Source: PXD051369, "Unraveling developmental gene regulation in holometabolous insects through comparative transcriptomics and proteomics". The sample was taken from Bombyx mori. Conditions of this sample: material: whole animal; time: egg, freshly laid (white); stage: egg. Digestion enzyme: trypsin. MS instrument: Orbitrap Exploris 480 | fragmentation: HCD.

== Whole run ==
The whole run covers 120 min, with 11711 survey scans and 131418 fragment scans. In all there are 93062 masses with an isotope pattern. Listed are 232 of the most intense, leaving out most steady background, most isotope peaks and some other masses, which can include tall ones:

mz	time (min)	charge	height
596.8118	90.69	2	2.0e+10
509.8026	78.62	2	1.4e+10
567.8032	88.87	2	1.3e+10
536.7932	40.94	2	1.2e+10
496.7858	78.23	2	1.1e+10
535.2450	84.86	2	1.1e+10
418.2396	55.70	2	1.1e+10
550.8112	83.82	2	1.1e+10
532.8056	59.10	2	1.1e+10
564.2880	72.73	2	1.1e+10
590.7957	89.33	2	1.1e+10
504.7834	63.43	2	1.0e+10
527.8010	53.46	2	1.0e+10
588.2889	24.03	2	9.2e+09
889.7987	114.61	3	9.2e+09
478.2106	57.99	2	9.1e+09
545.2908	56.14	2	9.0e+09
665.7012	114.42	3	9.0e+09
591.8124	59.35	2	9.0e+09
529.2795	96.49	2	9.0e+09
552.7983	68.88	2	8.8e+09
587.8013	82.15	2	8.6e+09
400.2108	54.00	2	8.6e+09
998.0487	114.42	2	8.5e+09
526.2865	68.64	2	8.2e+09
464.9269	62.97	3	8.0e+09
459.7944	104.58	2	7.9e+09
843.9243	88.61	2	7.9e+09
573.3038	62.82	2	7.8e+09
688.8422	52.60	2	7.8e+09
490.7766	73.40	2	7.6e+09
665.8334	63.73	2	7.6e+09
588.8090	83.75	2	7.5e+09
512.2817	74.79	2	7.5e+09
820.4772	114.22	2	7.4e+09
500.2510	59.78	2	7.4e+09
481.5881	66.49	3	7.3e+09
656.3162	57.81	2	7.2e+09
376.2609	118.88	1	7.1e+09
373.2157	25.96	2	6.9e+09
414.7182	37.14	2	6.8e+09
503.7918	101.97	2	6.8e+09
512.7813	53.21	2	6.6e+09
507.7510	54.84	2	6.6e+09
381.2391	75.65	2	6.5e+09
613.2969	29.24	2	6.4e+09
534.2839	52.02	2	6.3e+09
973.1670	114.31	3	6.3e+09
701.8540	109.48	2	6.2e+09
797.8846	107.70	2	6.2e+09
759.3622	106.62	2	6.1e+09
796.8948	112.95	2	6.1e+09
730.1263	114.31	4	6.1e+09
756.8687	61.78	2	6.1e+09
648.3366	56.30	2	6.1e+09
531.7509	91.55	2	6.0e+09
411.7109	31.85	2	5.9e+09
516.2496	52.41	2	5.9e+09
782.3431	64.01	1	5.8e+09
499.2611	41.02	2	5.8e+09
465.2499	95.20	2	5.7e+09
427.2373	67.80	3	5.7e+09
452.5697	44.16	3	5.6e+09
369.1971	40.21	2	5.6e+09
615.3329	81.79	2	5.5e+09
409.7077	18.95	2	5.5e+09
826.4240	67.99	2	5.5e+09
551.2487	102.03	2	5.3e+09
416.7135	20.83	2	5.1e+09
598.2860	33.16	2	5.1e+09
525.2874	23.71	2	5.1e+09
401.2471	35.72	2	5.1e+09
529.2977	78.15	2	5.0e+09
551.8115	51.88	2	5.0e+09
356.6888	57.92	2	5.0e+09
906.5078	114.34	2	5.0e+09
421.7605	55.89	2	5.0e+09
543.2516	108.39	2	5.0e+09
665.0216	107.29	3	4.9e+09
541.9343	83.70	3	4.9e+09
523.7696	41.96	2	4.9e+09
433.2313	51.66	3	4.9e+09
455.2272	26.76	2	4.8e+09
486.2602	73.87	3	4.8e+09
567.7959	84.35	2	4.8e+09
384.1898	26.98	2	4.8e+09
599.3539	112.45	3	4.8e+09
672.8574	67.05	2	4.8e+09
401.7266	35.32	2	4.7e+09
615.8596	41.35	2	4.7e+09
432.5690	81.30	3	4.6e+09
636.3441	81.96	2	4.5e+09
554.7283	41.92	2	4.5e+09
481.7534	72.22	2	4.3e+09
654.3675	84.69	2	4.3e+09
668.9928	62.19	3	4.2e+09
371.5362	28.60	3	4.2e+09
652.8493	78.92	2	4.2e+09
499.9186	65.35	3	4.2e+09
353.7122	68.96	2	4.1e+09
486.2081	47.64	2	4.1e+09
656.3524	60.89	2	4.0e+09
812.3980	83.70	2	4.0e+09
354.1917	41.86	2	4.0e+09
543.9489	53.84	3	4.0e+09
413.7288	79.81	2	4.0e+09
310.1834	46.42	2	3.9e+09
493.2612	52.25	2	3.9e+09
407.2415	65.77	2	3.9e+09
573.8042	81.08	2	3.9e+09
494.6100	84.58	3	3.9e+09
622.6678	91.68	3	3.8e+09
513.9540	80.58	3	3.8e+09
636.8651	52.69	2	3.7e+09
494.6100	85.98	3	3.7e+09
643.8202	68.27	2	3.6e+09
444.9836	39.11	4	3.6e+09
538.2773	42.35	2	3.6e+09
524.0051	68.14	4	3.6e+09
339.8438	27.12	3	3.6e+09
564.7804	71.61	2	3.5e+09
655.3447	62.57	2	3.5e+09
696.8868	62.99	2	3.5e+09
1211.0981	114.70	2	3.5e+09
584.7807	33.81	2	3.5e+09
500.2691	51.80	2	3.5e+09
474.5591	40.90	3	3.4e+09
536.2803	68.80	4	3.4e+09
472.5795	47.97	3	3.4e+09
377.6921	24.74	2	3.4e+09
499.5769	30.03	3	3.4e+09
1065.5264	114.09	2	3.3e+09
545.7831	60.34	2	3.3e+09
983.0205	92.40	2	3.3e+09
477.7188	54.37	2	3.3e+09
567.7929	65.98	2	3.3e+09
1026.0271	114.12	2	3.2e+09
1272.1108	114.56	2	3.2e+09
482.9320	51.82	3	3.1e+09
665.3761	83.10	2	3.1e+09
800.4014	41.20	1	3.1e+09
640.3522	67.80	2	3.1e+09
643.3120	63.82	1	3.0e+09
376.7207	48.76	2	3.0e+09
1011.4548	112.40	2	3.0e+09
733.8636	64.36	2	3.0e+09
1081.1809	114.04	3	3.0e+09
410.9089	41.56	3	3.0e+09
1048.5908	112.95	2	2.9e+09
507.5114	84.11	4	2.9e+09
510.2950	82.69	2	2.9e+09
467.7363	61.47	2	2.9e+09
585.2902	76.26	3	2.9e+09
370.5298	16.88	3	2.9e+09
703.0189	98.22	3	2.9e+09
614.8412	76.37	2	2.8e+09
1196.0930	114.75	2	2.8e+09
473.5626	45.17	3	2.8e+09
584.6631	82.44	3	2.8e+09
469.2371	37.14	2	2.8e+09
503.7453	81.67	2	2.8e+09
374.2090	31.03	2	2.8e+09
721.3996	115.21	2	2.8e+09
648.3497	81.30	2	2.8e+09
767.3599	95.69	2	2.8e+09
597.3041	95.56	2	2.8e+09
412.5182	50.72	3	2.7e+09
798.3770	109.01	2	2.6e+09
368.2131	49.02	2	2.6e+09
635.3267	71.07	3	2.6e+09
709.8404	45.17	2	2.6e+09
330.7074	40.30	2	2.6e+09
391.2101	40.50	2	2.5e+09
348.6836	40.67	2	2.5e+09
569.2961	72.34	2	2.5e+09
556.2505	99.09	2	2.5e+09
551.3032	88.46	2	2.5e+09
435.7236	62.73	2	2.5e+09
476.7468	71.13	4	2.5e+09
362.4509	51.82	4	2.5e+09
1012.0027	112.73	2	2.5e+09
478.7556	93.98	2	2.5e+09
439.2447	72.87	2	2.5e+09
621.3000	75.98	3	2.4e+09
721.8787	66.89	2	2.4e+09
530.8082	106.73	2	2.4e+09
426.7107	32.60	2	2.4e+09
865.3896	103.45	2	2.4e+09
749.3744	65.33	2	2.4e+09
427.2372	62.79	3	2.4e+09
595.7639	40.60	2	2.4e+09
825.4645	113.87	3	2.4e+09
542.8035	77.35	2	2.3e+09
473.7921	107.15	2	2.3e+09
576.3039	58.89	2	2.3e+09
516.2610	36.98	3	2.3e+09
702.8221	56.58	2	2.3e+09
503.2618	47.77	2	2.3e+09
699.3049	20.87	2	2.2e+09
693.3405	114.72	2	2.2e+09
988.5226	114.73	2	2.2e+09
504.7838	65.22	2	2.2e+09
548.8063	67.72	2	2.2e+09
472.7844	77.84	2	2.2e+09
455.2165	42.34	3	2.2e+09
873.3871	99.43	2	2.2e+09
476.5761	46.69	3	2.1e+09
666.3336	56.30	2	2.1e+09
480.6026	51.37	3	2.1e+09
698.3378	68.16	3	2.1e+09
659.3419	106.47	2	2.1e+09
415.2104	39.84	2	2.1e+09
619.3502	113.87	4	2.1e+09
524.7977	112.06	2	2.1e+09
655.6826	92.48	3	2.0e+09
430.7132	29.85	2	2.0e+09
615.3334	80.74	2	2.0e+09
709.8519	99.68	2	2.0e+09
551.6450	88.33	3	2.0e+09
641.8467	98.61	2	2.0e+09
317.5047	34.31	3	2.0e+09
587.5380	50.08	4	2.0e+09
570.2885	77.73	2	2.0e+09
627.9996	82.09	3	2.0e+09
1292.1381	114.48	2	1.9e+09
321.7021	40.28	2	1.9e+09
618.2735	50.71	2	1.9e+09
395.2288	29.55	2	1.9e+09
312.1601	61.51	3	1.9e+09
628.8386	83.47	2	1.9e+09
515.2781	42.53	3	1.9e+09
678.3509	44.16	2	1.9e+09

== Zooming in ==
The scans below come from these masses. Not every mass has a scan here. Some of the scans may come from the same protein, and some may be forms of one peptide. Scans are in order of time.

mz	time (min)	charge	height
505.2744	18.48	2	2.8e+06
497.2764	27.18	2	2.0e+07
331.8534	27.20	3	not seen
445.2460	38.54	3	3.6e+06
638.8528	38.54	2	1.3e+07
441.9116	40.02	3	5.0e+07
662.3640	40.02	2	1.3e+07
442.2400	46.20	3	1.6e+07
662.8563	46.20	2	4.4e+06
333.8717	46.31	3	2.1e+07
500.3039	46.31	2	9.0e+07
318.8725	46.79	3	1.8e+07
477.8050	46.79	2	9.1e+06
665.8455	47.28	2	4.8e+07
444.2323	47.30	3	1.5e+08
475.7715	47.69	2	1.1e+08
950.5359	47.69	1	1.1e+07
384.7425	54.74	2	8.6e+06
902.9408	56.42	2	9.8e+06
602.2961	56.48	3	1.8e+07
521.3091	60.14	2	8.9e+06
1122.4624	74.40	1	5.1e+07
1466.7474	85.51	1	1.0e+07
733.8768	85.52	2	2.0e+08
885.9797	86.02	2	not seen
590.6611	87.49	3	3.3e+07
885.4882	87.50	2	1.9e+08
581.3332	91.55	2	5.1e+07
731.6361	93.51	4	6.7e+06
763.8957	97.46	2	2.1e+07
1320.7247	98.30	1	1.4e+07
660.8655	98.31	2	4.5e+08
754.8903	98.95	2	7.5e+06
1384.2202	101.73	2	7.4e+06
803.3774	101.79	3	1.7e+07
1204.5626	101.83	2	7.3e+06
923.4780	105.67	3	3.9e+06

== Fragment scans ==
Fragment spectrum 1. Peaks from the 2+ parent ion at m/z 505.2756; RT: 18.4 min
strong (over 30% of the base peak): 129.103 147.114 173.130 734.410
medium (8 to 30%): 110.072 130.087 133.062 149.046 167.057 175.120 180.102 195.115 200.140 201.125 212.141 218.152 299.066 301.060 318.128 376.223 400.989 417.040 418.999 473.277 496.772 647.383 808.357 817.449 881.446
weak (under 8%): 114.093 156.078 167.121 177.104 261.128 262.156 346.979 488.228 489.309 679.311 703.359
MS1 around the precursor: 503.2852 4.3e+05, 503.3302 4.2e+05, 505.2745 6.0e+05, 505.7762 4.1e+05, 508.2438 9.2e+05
Possible identities:
* KM(+15.99)SSALSAAK [0.99]
Annotation:
ion	m/z
y_1-18	129.103
y_1-17	130.087
y_1	147.114
y_2-18	200.140
y_2-17	201.125
b_2-64	212.141
y_2	218.152
b_5^2	261.128
y_4	376.223
prec-64^2	473.277
y_5	489.309
y_7	647.383
y_8	734.410
y_9-64	817.449
y_9	881.446

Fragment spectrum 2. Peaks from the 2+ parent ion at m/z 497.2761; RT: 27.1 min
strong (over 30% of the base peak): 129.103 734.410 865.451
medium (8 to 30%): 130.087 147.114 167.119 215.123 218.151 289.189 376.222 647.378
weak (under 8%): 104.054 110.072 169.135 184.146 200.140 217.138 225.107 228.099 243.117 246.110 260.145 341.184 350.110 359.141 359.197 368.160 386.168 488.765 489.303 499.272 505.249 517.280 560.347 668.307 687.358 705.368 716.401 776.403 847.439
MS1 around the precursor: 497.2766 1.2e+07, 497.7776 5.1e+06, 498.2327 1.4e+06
Against scan 1, this peptide measures about 16.00 Da lighter. Shared peaks include that scan's y_1, y_2, y_4, y_5, y_7 and y_8. Shifted by that mass: that scan's y_9 to 865.451.
Possible identities:
* KMSSALSAAK [0.99]
Annotation:
ion	m/z
immonium M	104.054
y_1-18	129.103
y_1-17	130.087
y_1	147.114
y_2-18	200.140
y_2	218.151
int SSA-18	228.099
b_2-17	243.117
int SSA	246.110
b_2	260.145
y_3	289.189
y_4-17	359.197
y_4	376.222
prec-17^2	488.765
y_5	489.303
b_5	505.249
y_6	560.347
y_7	647.378
b_7-18	687.358
b_7	705.368
y_8-18	716.401
y_8	734.410
b_8	776.403
b_9	847.439
y_9	865.451

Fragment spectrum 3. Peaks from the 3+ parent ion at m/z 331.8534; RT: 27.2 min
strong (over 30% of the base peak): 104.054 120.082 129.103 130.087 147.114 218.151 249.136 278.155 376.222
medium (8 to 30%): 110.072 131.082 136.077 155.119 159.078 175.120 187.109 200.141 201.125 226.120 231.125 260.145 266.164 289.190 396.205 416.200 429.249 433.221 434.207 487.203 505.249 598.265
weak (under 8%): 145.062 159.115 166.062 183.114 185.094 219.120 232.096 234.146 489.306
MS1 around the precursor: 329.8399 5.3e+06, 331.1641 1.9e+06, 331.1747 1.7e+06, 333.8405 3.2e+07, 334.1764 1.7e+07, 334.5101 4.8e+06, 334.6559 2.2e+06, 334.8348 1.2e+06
Same neutral mass as scan 2, in a different charge state and at about the same time. Recurring here: that scan's b_2, b_5, y_1, y_2, y_3, y_4 and y_5.
Possible identities:
* KMSSALSAAK [0.99]
Annotation:
ion	m/z
immonium M	104.054
y_1-18	129.103
y_1-17	130.087
int SA-28	131.082
y_1	147.114
int SA	159.078
y_2-18	200.141
y_2-17	201.125
y_2	218.151
b_2	260.145
y_3	289.190
y_4	376.222
b_4-18	416.200
b_4	434.207
y_5	489.306
b_5	505.249

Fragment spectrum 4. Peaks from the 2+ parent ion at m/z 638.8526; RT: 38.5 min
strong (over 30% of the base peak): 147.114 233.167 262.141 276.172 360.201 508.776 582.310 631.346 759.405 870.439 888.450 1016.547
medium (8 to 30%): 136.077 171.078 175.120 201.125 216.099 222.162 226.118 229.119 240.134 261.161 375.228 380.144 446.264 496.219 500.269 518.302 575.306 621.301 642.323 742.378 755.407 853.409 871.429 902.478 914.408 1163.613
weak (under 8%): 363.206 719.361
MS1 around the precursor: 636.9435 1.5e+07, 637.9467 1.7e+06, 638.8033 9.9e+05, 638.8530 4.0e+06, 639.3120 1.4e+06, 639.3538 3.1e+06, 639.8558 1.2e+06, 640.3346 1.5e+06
Possible identities:
* IFKEQGQALDK [0.99]
Annotation:
ion	m/z
y_1	147.114
int LD-28	201.125
int LD	229.119
a_2	233.167
b_2	261.161
y_2	262.141
int FK	276.172
y_3	375.228
y_4	446.264
y_9^2	508.776
b_4	518.302
y_10^2	582.310
y_6	631.346
y_7-17	742.378
y_7	759.405
y_8-18	870.439
y_8-17	871.429
y_8	888.450
b_8	902.478
y_9	1016.547
y_10	1163.613

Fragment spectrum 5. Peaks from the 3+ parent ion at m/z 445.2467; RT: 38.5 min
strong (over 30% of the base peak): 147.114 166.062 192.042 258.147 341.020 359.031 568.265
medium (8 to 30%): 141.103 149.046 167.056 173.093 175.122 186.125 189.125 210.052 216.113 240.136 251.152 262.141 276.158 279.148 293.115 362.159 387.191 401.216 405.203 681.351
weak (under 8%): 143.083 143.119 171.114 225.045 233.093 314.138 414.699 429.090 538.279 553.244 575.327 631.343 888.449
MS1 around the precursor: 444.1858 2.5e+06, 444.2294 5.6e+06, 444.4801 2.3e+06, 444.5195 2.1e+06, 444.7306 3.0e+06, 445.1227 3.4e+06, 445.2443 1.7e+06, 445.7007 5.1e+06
Possible identities:
* (+57.02)-IFKEQGQALDK [0.20]
* IFK(+57.02)EQGQALDK [0.15]
The site of the modification is ambiguous.
Annotation (best match):
ion	m/z
a_1	143.119
y_1	147.114
b_1	171.114
y_2	262.141
y_5-17^2	279.148
b_4	575.327
y_6	631.343

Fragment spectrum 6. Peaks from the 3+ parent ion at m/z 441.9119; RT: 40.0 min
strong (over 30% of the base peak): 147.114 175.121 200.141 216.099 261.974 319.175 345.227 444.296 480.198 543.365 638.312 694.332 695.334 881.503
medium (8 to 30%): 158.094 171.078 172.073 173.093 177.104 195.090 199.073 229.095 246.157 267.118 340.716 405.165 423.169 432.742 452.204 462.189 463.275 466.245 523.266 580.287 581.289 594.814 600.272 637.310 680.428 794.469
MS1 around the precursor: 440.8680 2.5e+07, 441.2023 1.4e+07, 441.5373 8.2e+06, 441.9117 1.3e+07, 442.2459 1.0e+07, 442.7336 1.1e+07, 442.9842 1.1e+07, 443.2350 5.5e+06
Possible identities:
* TNNLSNHVVVAR [0.99]
Annotation:
ion	m/z
y_1-17	158.094
y_1	175.121
b_2-17	199.073
b_2	216.099
y_2	246.157
y_6^2	340.716
y_3	345.227
y_8-17^2	432.742
y_4	444.296
y_5	543.365
y_6	680.428
y_7	794.469
y_8	881.503
Looks chimeric with: HGGGGGGFGGGGFGSR/3 at m/z 440.87, with b_2 195.090, y_3 319.175, y_4 466.245, b_7 480.198, y_5 523.266, y_6 580.287, y_7 637.310, y_8 694.332

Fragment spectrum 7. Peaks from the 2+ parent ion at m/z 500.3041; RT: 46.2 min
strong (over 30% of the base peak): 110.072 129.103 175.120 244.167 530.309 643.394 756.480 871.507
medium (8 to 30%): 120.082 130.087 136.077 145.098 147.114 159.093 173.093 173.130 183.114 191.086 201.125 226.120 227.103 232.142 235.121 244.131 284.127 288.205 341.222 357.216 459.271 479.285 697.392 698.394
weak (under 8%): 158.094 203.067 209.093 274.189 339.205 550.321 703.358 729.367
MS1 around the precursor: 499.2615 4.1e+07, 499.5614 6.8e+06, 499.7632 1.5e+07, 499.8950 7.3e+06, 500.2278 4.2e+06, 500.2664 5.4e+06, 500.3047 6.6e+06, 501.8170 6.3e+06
Possible identities:
* KDLLAANVR [0.99]
Annotation:
ion	m/z
y_1-17	158.094
y_1	175.120
b_2-18	226.120
b_2-17	227.103
b_2	244.131
y_2	274.189
b_3-18	339.205
b_3	357.216
y_4	459.271
y_5	530.309
y_6	643.394
y_7	756.480
y_8	871.507

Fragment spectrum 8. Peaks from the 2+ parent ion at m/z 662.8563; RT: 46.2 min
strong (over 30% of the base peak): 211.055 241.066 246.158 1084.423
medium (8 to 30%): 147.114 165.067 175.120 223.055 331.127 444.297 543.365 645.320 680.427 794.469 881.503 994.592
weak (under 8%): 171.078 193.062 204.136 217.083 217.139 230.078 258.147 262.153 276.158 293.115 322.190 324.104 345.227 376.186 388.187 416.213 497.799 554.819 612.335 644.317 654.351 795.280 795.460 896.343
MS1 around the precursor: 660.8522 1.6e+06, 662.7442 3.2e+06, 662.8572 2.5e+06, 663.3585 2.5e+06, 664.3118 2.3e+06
Compared with scan 6, the neutral mass is about 0.98 Da heavier. Recurring here: scan 6's y_1, y_2, y_3, y_4, y_5, y_6, y_7 and y_8. Shifted by that mass: that scan's b_2 to 217.083.
Possible identities:
* TN(+0.98)NLSNHVVVAR [0.98]
Annotation:
ion	m/z
y_1	175.120
b_2	217.083
y_2	246.158
b_3	331.127
y_3	345.227
y_4	444.297
y_9^2	497.799
y_5	543.365
y_10^2	554.819
y_11^2	612.335
y_6	680.427
y_7	794.469
y_8	881.503
y_9	994.592

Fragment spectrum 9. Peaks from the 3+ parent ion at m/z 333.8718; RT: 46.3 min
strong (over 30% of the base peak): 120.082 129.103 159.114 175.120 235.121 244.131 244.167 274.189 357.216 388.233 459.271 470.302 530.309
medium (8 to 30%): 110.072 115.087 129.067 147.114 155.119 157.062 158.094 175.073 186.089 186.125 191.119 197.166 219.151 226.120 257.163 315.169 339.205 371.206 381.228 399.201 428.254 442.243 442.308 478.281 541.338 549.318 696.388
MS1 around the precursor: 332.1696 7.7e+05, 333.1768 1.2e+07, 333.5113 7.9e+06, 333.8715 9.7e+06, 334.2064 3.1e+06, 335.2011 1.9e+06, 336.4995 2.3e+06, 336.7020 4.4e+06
Same neutral mass as scan 7, in a different charge state and at about the same time. Recurring here: that scan's b_2, b_3, y_1, y_2, y_4 and y_5.
Possible identities:
* KDLLAANVR [0.99]
Annotation:
ion	m/z
y_1-17	158.094
y_1	175.120
int AN	186.089
b_2-18	226.120
b_2	244.131
y_2-17	257.163
y_2	274.189
b_3-18	339.205
b_3	357.216
y_3-17	371.206
y_3	388.233
y_4-17	442.243
a_4	442.308
y_4	459.271
b_4	470.302
y_5	530.309
b_5	541.338
Looks chimeric with: DSVFAPHPK/3 at m/z 333.18, with y_1 147.114, y_2 244.167, y_3 381.228, y_4 478.281, y_5 549.318, y_6 696.388

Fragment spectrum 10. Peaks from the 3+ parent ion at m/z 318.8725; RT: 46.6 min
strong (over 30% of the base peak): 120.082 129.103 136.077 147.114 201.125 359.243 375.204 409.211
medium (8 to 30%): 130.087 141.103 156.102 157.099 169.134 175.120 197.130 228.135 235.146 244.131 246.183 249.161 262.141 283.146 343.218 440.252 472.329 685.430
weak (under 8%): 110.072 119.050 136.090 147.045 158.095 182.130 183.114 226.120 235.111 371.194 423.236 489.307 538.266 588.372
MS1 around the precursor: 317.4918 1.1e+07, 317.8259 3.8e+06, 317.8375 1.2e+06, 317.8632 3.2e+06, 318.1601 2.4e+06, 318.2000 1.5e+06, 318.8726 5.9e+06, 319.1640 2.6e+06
Possible identities:
* IGVPVKDVK [0.99]
Annotation:
ion	m/z
y_1-18	129.103
y_1-17	130.087
y_1	147.114
y_2	246.183
y_6^2	343.218
y_4	489.307
y_5	588.372
y_6	685.430

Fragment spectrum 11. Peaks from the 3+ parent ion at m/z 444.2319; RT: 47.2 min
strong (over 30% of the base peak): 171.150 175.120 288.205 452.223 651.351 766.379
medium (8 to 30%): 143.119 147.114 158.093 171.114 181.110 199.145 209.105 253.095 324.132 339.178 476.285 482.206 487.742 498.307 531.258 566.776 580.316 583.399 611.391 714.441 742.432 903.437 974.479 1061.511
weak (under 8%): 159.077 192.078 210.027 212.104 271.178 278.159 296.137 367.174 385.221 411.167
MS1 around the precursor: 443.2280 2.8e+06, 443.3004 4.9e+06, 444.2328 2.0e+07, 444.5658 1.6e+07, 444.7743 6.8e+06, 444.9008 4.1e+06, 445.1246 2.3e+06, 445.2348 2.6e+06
Possible identities:
* VVASAHDAYELR [0.99]
Annotation:
ion	m/z
int VA-28	143.119
y_1-17	158.093
int AS	159.077
int VA	171.114
a_2	171.150
y_1	175.120
int AH-28	181.110
b_2	199.145
int AH	209.105
int HD	253.095
y_2-17	271.178
y_2	288.205
int SAH	296.137
int AHD	324.132
int ASAH	367.174
int SAHD	411.167
y_7^2	452.223
y_8^2	487.742
y_9^2	531.258
y_10^2	566.776
y_4	580.316
y_5	651.351
y_6	766.379
y_7	903.437
y_8	974.479
y_9	1061.511

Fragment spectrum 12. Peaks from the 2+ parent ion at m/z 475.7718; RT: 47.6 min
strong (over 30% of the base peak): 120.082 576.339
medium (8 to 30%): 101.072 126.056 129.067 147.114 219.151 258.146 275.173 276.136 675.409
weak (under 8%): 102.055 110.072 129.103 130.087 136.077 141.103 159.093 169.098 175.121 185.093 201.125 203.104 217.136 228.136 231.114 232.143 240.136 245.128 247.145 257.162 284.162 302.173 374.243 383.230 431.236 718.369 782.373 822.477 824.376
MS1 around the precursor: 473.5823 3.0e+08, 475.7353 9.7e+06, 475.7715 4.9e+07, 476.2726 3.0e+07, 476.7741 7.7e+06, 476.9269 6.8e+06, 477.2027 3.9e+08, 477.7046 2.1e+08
Possible identities:
* GAFVTTVQK [0.90]
Annotation:
ion	m/z
a_2	101.072
immonium F	120.082
b_2	129.067
y_1-18	129.103
y_1-17	130.087
y_1	147.114
int TT-18	185.093
int VT	201.125
int TT	203.104
int FV-28	219.151
int VQ	228.136
int FV	247.145
y_2-18	257.162
y_2-17	258.146
y_2	275.173
b_3	276.136
int VTT-18	284.162
int VTT	302.173
y_3	374.243
y_5	576.339
y_6	675.409
y_7	822.477

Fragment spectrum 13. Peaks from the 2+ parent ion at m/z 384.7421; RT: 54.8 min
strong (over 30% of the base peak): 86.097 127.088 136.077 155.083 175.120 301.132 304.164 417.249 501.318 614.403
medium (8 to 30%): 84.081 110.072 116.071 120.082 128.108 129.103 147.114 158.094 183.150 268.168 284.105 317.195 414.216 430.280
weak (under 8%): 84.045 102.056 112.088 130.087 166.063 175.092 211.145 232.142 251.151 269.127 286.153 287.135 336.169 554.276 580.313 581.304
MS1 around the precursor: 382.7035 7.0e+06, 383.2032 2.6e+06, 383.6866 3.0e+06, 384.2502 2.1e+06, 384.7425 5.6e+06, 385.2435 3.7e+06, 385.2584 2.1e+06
Possible identities:
* GPLALAAR [0.80]
Annotation:
ion	m/z
immonium L/I	86.097
immonium R-17	112.088
a_2	127.088
b_2	155.083
y_1-17	158.094
y_1	175.120
int PL-28	183.150
int PL	211.145
b_3	268.168
y_3	317.195
y_4	430.280
y_5	501.318
y_6	614.403

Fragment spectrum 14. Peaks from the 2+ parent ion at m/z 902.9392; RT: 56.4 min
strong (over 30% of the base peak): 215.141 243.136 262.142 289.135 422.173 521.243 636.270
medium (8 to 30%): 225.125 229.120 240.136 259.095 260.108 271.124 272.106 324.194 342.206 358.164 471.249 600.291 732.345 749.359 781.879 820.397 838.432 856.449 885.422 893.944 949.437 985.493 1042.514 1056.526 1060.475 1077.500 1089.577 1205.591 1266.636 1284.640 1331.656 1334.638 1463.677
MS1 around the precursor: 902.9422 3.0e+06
Possible identities:
* ELVEEKQEALDVC(+57.02)KD [0.99]
Annotation:
ion	m/z
a_2	215.141
b_2-18	225.125
int VE	229.120
b_2	243.136
int EE	259.095
int VC(+57.02)	260.108
y_2	262.142
int C(+57.02)K	289.135
b_3-18	324.194
b_3	342.206
int VEE	358.164
y_3	422.173
b_4	471.249
y_4	521.243
b_5	600.291
y_5	636.270
y_12^2	732.345
y_6	749.359
y_13^2	781.879
y_7	820.397
b_7-18	838.432
b_7	856.449
prec-18^2	893.944
y_8	949.437
b_8	985.493
b_9	1056.526
y_9-17	1060.475
y_9	1077.500
y_10	1205.591
b_11-18	1266.636
b_11	1284.640
y_11	1334.638
y_12	1463.677

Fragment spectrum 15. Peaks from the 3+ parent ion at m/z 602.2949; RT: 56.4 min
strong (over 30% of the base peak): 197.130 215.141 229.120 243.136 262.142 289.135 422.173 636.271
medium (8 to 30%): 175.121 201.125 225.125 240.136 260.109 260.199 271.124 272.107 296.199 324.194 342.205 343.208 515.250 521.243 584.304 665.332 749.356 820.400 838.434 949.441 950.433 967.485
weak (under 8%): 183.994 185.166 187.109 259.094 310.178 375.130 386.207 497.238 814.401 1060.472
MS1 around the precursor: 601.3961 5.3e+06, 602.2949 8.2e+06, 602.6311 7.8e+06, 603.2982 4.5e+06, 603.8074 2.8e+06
The same neutral mass as scan 14, at another charge and at about the same time. Shared peaks include scan 14's b_3, y_2, y_3, y_4, y_5, y_6, y_7 and y_8.
Possible identities:
* ELVEEKQEALDVC(+57.02)KD [0.99]
Annotation:
ion	m/z
int VE-28	201.125
a_2	215.141
b_2-18	225.125
int VE	229.120
b_2	243.136
int EE	259.094
int VC(+57.02)	260.109
y_2	262.142
int C(+57.02)K	289.135
b_3-18	324.194
b_3	342.205
int EKQ	386.207
y_3	422.173
int EEKQ	515.250
y_4	521.243
y_5	636.271
y_6	749.356
y_7	820.400
b_7-18	838.434
y_8	949.441
b_8-18	967.485
y_9-17	1060.472

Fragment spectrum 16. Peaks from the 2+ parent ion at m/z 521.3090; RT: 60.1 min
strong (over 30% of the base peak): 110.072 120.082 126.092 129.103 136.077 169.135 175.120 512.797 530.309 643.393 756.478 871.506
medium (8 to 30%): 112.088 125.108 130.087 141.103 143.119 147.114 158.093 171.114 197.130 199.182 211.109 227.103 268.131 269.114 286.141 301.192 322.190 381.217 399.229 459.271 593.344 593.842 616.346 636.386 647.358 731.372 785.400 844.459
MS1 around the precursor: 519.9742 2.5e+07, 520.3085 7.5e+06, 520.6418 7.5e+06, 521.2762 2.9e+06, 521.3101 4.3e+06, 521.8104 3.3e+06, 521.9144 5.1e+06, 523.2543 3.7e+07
Against scan 7, the neutral mass is about 42.01 Da heavier. The peaks in common include that scan's y_1, y_4, y_5, y_6, y_7 and y_8. Moved by the same mass: scan 7's b_2 to 286.141, b_3 to 399.229.
Possible identities:
* (+42.01)-KDLLAANVR [0.90]
Annotation:
ion	m/z
immonium R-17	112.088
a_1	143.119
y_1-17	158.093
b_1	171.114
y_1	175.120
b_2-18	268.131
b_2-17	269.114
b_2	286.141
b_3-18	381.217
b_3	399.229
y_4	459.271
prec-17^2	512.797
y_5	530.309
y_6	643.393
y_7	756.478
y_8	871.506

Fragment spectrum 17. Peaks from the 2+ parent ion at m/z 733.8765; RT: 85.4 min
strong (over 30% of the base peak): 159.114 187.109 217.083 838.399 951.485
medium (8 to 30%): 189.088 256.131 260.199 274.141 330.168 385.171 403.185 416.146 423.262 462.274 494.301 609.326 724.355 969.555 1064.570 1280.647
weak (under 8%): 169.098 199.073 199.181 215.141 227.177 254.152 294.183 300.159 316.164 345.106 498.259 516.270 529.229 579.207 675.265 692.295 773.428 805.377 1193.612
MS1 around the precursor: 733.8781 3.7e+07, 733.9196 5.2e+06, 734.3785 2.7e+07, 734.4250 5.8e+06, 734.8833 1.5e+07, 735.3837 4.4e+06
Possible identities:
* SVSEIINDDAYLK [0.99]
Annotation:
ion	m/z
a_2	159.114
b_2-18	169.098
b_2	187.109
int SE-28	189.088
int SE-18	199.073
int II-28	199.181
int SE	217.083
int II	227.177
b_3-18	256.131
y_2	260.199
b_3	274.141
int SEI	330.168
int NDD	345.106
b_4-18	385.171
b_4	403.185
int NDDA	416.146
y_3	423.262
y_4	494.301
b_5-18	498.259
b_5	516.270
y_5	609.326
y_6	724.355
y_7	838.399
y_8	951.485
y_9	1064.570
y_10	1193.612
y_11	1280.647

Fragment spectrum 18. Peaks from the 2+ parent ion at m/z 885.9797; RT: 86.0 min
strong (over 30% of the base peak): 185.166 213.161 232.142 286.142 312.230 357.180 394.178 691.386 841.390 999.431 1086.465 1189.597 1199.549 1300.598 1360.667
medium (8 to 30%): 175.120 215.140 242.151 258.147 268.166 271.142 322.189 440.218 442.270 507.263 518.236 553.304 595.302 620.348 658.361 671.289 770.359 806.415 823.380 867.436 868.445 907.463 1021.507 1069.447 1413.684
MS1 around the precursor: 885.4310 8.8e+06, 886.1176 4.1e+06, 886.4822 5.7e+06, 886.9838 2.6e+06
Possible identities:
* VLVVGNPANTN(+0.98)ALIC(+57.02)SK [0.99]
Annotation:
ion	m/z
a_2	185.166
b_2	213.161
int VGN	271.142
b_3	312.230
y_3	394.178
y_4	507.263
y_11^2	595.302
y_5	620.348
y_6	691.386
y_7	806.415
y_8	907.463
y_9	1021.507
y_11	1189.597
y_13	1360.667

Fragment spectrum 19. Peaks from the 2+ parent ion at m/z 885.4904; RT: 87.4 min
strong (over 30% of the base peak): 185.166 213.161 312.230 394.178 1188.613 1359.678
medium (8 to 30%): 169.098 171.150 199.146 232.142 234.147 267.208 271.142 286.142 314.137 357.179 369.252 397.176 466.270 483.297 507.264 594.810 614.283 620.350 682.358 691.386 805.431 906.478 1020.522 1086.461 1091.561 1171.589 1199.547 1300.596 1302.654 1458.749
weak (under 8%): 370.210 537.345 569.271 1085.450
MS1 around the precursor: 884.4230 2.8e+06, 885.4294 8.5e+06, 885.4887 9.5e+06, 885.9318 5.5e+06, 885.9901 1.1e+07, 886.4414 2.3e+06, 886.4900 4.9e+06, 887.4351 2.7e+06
Against scan 18, this peptide measures about 0.98 Da lighter. Recurring here: scan 18's b_2, b_3, y_3, y_4, y_5 and y_6. Shifted by that mass, divided by the ion's charge: scan 18's y_7 to 805.431, y_8 to 906.478, y_9 to 1020.522, y_11 to 1188.613, y_11^2 to 594.810.
Possible identities:
* VLVVGNPANTNALIC(+57.02)SK [0.99]
Annotation:
ion	m/z
int PA	169.098
int VV-28	171.150
a_2	185.166
int VV	199.146
b_2	213.161
y_2	234.147
int VGN	271.142
b_3	312.230
int LVVG	369.252
int VVGN	370.210
y_3	394.178
y_4	507.264
int PANTNA	569.271
y_11^2	594.810
y_5	620.350
y_6	691.386
y_7	805.431
y_8	906.478
y_9	1020.522
y_10	1091.561
y_11-17	1171.589
y_11	1188.613
y_12	1302.654
y_13	1359.678
y_14	1458.749

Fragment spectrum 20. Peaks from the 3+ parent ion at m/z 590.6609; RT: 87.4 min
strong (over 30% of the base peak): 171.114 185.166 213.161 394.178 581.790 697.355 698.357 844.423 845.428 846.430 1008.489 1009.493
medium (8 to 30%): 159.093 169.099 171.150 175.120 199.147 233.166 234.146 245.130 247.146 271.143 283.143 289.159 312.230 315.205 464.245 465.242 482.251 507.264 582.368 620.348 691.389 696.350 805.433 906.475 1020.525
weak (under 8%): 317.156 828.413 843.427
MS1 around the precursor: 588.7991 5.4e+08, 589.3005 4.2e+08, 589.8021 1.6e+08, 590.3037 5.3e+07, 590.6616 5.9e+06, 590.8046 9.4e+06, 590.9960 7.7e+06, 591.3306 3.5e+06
Same neutral mass as scan 19, in a different charge state and at about the same time. The peaks in common include scan 19's y_2, y_3, y_4, y_5, y_6, y_7, y_8 and y_9.
Possible identities:
* VLVVGNPANTNALIC(+57.02)SK [0.99]
Annotation:
ion	m/z
a_2	185.166
b_2	213.161
y_2	234.146
y_4-18^2	245.130
int VGN	271.143
int NPA	283.143
b_3	312.230
y_3	394.178
y_4	507.264
b_6	582.368
y_5	620.348
y_6	691.389
y_7	805.433
y_8	906.475
y_9	1020.525

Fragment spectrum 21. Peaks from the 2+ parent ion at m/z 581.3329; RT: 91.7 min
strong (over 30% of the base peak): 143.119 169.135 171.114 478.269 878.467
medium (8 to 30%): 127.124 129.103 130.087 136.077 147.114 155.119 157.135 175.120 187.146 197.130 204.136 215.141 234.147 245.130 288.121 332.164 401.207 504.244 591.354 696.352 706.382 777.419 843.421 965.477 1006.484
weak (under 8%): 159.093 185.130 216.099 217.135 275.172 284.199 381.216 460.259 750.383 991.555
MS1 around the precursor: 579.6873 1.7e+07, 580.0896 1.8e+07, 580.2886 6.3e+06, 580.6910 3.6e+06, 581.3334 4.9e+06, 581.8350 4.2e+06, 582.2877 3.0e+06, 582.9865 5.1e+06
Possible identities:
* VAITADIPFSK [0.99]
Annotation:
ion	m/z
y_1-18	129.103
y_1-17	130.087
a_2	143.119
y_1	147.114
int AI-28	157.135
b_2	171.114
int AI	185.130
int IT-28	187.146
int IT-18	197.130
int IT	215.141
int PF-28	217.135
y_2	234.147
int PF	245.130
b_3	284.199
int TAD	288.121
int PFS	332.164
y_3	381.216
int ITAD	401.207
y_4-18	460.259
y_4	478.269
y_5	591.354
y_6	706.382
y_7	777.419
y_8	878.467
y_9	991.555

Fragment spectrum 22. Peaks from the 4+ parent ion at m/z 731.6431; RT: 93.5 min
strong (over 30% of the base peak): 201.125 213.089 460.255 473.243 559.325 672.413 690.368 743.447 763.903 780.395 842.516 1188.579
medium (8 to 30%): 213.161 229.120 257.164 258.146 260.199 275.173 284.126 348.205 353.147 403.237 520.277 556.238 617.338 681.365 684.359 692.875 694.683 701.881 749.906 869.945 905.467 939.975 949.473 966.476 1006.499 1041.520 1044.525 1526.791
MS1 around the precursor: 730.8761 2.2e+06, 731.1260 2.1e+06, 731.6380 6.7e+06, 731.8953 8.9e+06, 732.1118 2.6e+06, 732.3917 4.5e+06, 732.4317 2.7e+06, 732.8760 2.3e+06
Possible identities:
* RVIIWGNHSSTQFPDASNAVAIVGGAQK [0.90]
Annotation:
ion	m/z
int PD	213.089
int VI	213.161
y_2-18	257.164
y_2-17	258.146
y_2	275.173
int PDA	284.126
y_4	403.237
y_5	460.255
int PDASNA	556.238
y_6	559.325
b_11-18^2	617.338
y_7	672.413
b_12-18^2	681.365
b_12^2	690.368
b_19^3	694.683
y_8	743.447
b_13^2	763.903
y_9	842.516
b_15^2	869.945
b_16^2	905.467
b_17-18^2	939.975
b_19^2	1041.520
b_13	1526.791

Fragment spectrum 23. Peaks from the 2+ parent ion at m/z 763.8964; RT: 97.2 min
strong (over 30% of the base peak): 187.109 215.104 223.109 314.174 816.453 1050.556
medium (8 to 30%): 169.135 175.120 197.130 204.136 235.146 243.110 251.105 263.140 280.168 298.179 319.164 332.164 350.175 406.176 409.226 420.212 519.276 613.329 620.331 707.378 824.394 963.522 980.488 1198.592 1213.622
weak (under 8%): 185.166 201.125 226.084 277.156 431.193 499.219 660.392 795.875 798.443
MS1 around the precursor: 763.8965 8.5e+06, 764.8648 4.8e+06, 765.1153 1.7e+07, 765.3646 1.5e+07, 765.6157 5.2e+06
Possible identities:
* DVVYSFPVTVTN(+0.98)GK [0.99]
Annotation:
ion	m/z
int PV-28	169.135
a_2	187.109
int PV	197.130
int VT	201.125
y_2	204.136
b_2	215.104
int YS-28	223.109
int VY-28	235.146
int YS	251.105
int VY	263.140
int PVT-18	280.168
int PVT	298.179
b_3	314.174
y_3	319.164
int SFP	332.164
int VYS	350.175
y_4	420.212
int PVTVTN(+0.98)	613.329
y_6	620.331
y_8-18	798.443
y_8	816.453
y_9	963.522
y_10	1050.556
y_11	1213.622

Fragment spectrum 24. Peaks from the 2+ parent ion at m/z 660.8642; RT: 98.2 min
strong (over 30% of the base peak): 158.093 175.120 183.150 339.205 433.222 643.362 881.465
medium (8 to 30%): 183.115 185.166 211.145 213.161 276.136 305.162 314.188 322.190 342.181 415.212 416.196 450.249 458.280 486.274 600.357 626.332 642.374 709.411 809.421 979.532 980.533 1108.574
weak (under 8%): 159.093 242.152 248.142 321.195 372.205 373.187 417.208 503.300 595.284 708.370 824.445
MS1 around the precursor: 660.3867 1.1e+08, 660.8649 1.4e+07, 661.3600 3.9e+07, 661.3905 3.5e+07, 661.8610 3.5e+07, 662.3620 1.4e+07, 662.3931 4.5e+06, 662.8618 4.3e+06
Possible identities:
* IVEGLTISDFAR [0.98]
Annotation:
ion	m/z
y_1-17	158.093
y_1	175.120
a_2	185.166
b_2	213.161
y_5	595.284
y_6	708.370
y_7	809.421
y_9	979.532
y_10	1108.574

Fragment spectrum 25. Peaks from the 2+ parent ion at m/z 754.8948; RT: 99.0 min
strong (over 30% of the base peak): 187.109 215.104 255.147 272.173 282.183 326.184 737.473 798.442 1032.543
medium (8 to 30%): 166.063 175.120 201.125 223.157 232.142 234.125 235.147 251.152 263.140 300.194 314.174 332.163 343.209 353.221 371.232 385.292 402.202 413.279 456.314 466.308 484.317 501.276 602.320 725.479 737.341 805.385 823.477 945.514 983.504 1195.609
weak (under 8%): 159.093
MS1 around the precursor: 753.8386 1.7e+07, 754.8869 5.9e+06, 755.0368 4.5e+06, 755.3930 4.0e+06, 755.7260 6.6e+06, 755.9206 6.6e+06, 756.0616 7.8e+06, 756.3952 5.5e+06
Possible identities:
* DVVYSFPVTVTN(-17.03)GK [0.35]
Annotation:
ion	m/z
a_2	187.109
b_2	215.104
int VTV-18	282.183
int VTV	300.194
b_3	314.174
int SFP	332.163
y_4	402.202
y_6	602.320
y_8	798.442
y_9	945.514
y_10	1032.543
y_11	1195.609

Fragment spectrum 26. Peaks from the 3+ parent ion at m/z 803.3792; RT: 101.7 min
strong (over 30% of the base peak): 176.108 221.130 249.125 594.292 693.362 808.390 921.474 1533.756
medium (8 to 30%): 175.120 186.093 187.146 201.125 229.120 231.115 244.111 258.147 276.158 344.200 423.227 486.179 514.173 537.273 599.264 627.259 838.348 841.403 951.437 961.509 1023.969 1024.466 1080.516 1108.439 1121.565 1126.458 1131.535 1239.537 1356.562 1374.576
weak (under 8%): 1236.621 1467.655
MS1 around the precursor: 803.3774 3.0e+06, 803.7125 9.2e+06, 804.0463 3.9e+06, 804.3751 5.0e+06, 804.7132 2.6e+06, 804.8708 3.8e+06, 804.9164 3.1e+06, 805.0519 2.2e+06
Possible identities:
* FTIDC(+57.02)THPAEDSILDVGNFEK [0.99]
Annotation:
ion	m/z
int SI	201.125
a_2	221.130
int ID	229.120
b_2-18	231.115
b_2	249.125
y_2-18	258.147
y_2	276.158
b_3-18	344.200
y_3	423.227
int DC(+57.02)TH	514.173
y_4	537.273
y_5	594.292
y_6	693.362
y_7	808.390
y_8	921.474
y_18^2	1023.969
y_18^2 iso1	1024.466
y_19^2	1080.516
y_11	1236.621
b_12-18	1356.562
b_12	1374.576
y_14	1533.756

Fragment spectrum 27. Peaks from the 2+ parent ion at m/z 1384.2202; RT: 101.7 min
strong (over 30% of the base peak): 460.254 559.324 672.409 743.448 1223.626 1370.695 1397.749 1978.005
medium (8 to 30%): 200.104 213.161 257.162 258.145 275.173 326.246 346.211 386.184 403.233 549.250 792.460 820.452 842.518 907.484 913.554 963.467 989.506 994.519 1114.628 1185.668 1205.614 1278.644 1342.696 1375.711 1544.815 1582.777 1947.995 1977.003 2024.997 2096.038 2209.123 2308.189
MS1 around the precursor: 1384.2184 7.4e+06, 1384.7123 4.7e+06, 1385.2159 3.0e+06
Compared with scan 22, the neutral mass is about 156.12 Da lighter. Recurring here: scan 22's y_2, y_4, y_5, y_6, y_7, y_8 and y_9. Shifted by that mass, divided by the ion's charge: scan 22's b_13 to 1370.695 (b_12 here), b_19^2 to 963.467 (b_18^2 here).
Possible identities:
* VIIWGNHSSTQFPDASNAVAIVGGAQK [0.99]
Annotation:
ion	m/z
int AQ	200.104
b_2	213.161
y_2-18	257.162
y_2-17	258.145
y_2	275.173
b_3	326.246
y_3	346.211
y_4	403.233
y_5	460.254
y_6	559.324
y_7	672.409
y_8	743.448
a_7	792.460
b_7	820.452
y_9	842.518
b_8	907.484
y_10	913.554
b_18^2	963.467
b_9	994.519
y_12	1114.628
y_13	1185.668
b_11-18	1205.614
b_11	1223.626
a_12	1342.696
b_12	1370.695
prec-17^2	1375.711
y_15	1397.749
y_16	1544.815
b_14	1582.777
y_20	1947.995
b_19	2024.997
b_20	2096.038
b_21	2209.123
b_22	2308.189

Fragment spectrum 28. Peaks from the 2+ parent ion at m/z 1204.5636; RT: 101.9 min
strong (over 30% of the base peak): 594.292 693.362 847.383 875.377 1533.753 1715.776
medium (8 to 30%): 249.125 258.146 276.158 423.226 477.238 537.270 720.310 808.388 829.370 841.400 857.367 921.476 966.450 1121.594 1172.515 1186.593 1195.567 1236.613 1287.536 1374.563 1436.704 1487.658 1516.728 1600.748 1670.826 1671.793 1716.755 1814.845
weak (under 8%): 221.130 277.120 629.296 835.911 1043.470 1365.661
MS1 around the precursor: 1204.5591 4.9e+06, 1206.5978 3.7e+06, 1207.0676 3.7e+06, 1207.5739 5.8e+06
The same neutral mass as scan 26, in a different charge state and at about the same time. The peaks in common include scan 26's y_3, y_4, y_5, y_6, y_7, y_8, y_11 and y_14.
Possible identities:
* FTIDC(+57.02)THPAEDSILDVGNFEK [0.99]
Annotation:
ion	m/z
a_2	221.130
b_2	249.125
y_2-18	258.146
y_2	276.158
int FE	277.120
y_3	423.226
b_4	477.238
y_4	537.270
y_5	594.292
y_6	693.362
b_6-18	720.310
y_7	808.388
y_15^2	835.911
a_7	847.383
b_7-18	857.367
b_7	875.377
y_8	921.476
y_17^2	966.450
b_9	1043.470
y_10	1121.594
b_10	1172.515
prec-18^2	1195.567
y_11	1236.613
b_11	1287.536
y_12	1365.661
b_12	1374.563
y_13	1436.704
b_13	1487.658
y_14-17	1516.728
y_14	1533.753
b_14	1600.748
y_15	1670.826
b_15	1715.776
b_16	1814.845

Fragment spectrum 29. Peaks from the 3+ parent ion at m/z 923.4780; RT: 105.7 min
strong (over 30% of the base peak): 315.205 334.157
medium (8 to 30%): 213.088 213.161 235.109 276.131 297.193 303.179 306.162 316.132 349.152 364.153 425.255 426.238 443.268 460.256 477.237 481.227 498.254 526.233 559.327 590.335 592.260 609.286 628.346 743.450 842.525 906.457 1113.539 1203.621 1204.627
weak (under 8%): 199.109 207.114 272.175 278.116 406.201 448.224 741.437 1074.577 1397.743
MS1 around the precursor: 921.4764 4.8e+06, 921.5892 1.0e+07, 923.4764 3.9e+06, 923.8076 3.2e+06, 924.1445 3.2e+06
Relative to scan 27, the neutral mass is about 0.99 Da heavier. Recurring here: that scan's b_2, y_5, y_6, y_8, y_9 and y_15.
Possible identities:
* VIIWGN(+0.98)HSSTQFPDASNAVAIVGGAQK [0.65]
* VIIWGNHSSTQ(+0.98)FPDASNAVAIVGGAQK [0.10]
* VIIWGNHSSTQFPDASNAVAIVGGAQK at M+1 [0.05]
Annotation (best match):
ion	m/z
b_2	213.161
y_5	460.256
b_9^2	498.254
y_6	559.327
y_8	743.450
y_9	842.525
b_24-17^2	1203.621
y_15	1397.743

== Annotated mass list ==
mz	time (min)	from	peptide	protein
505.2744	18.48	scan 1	KM(+15.99)SSALSAAK	Malate dehydrogenase (A0A8R2C7F7)
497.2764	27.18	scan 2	KMSSALSAAK	Malate dehydrogenase (A0A8R2C7F7)
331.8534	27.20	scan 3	KMSSALSAAK	Malate dehydrogenase (A0A8R2C7F7)
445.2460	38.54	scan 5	(+57.02)-IFKEQGQALDK (only a guess)	Malate dehydrogenase (A0A8R2C7F7), if the peptide is right
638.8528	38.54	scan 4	IFKEQGQALDK	Malate dehydrogenase (A0A8R2C7F7)
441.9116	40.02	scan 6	TNNLSNHVVVAR	RpL22
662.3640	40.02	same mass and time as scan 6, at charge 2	TNNLSNHVVVAR	RpL22
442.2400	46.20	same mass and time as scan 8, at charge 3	TN(+0.98)NLSNHVVVAR	RpL22
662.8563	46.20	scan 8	TN(+0.98)NLSNHVVVAR	RpL22
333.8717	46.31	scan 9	KDLLAANVR	Malate dehydrogenase (A0A8R2C7F7)
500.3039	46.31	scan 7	KDLLAANVR	Malate dehydrogenase (A0A8R2C7F7)
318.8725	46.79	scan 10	IGVPVKDVK	Malate dehydrogenase (A0A8R2C7F7)
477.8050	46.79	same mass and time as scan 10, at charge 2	IGVPVKDVK	Malate dehydrogenase (A0A8R2C7F7)
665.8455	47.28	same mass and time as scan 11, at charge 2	VVASAHDAYELR	RpL22
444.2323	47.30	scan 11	VVASAHDAYELR	RpL22
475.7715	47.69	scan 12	GAFVTTVQK	Malate dehydrogenase (A0A8R2C7F7)
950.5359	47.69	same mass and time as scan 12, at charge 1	GAFVTTVQK	Malate dehydrogenase (A0A8R2C7F7)
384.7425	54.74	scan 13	GPLALAAR (uncertain)	-
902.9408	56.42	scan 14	ELVEEKQEALDVC(+57.02)KD	Malate dehydrogenase (A0A8R2C7F7)
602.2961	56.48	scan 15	ELVEEKQEALDVC(+57.02)KD	Malate dehydrogenase (A0A8R2C7F7)
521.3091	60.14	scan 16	(+42.01)-KDLLAANVR	Malate dehydrogenase (A0A8R2C7F7)
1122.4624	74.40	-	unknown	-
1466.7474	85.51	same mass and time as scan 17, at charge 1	SVSEIINDDAYLK	Malate dehydrogenase (A0A8R2C7F7)
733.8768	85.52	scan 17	SVSEIINDDAYLK	Malate dehydrogenase (A0A8R2C7F7)
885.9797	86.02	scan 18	VLVVGNPANTN(+0.98)ALIC(+57.02)SK	Malate dehydrogenase (A0A8R2C7F7)
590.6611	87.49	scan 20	VLVVGNPANTNALIC(+57.02)SK	Malate dehydrogenase (A0A8R2C7F7)
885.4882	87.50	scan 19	VLVVGNPANTNALIC(+57.02)SK	Malate dehydrogenase (A0A8R2C7F7)
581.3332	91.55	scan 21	VAITADIPFSK	RpL22
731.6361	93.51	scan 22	RVIIWGNHSSTQFPDASNAVAIVGGAQK	Malate dehydrogenase (A0A8R2C7F7)
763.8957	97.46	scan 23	DVVYSFPVTVTN(+0.98)GK	Malate dehydrogenase (A0A8R2C7F7)
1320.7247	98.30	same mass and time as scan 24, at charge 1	IVEGLTISDFAR	Malate dehydrogenase (A0A8R2C7F7)
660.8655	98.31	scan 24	IVEGLTISDFAR	Malate dehydrogenase (A0A8R2C7F7)
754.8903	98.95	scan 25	DVVYSFPVTVTN(-17.03)GK (only a guess)	Malate dehydrogenase (A0A8R2C7F7), if the peptide is right
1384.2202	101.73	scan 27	VIIWGNHSSTQFPDASNAVAIVGGAQK	Malate dehydrogenase (A0A8R2C7F7)
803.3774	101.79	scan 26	FTIDC(+57.02)THPAEDSILDVGNFEK	RpL22
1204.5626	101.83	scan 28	FTIDC(+57.02)THPAEDSILDVGNFEK	RpL22
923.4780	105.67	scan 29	VIIWGN(+0.98)HSSTQFPDASNAVAIVGGAQK (uncertain)	Malate dehydrogenase (A0A8R2C7F7), if the peptide is right

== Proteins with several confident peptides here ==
- Scans 1, 2, 3, 4, 7, 9, 10, 12, 14, 15, 16, 17, 18, 19, 20, 22, 23, 24 and 27: 12 peptides of Malate dehydrogenase (692952, A0A8R2C7F7). These scans cover residues 122-141, 149-165, 194-252, 262-271, 304-317, 320-331 and 340-354 of its 354 residues. Scans 5, 25 and 29 may belong here too.
- Scans 6, 8, 11, 21, 26 and 28: 4 peptides of Large ribosomal subunit protein eL22 (RpL22, Q5UAR7). These scans cover residues 41-61, 73-84, 89-99 and 121-132 of its 147 residues.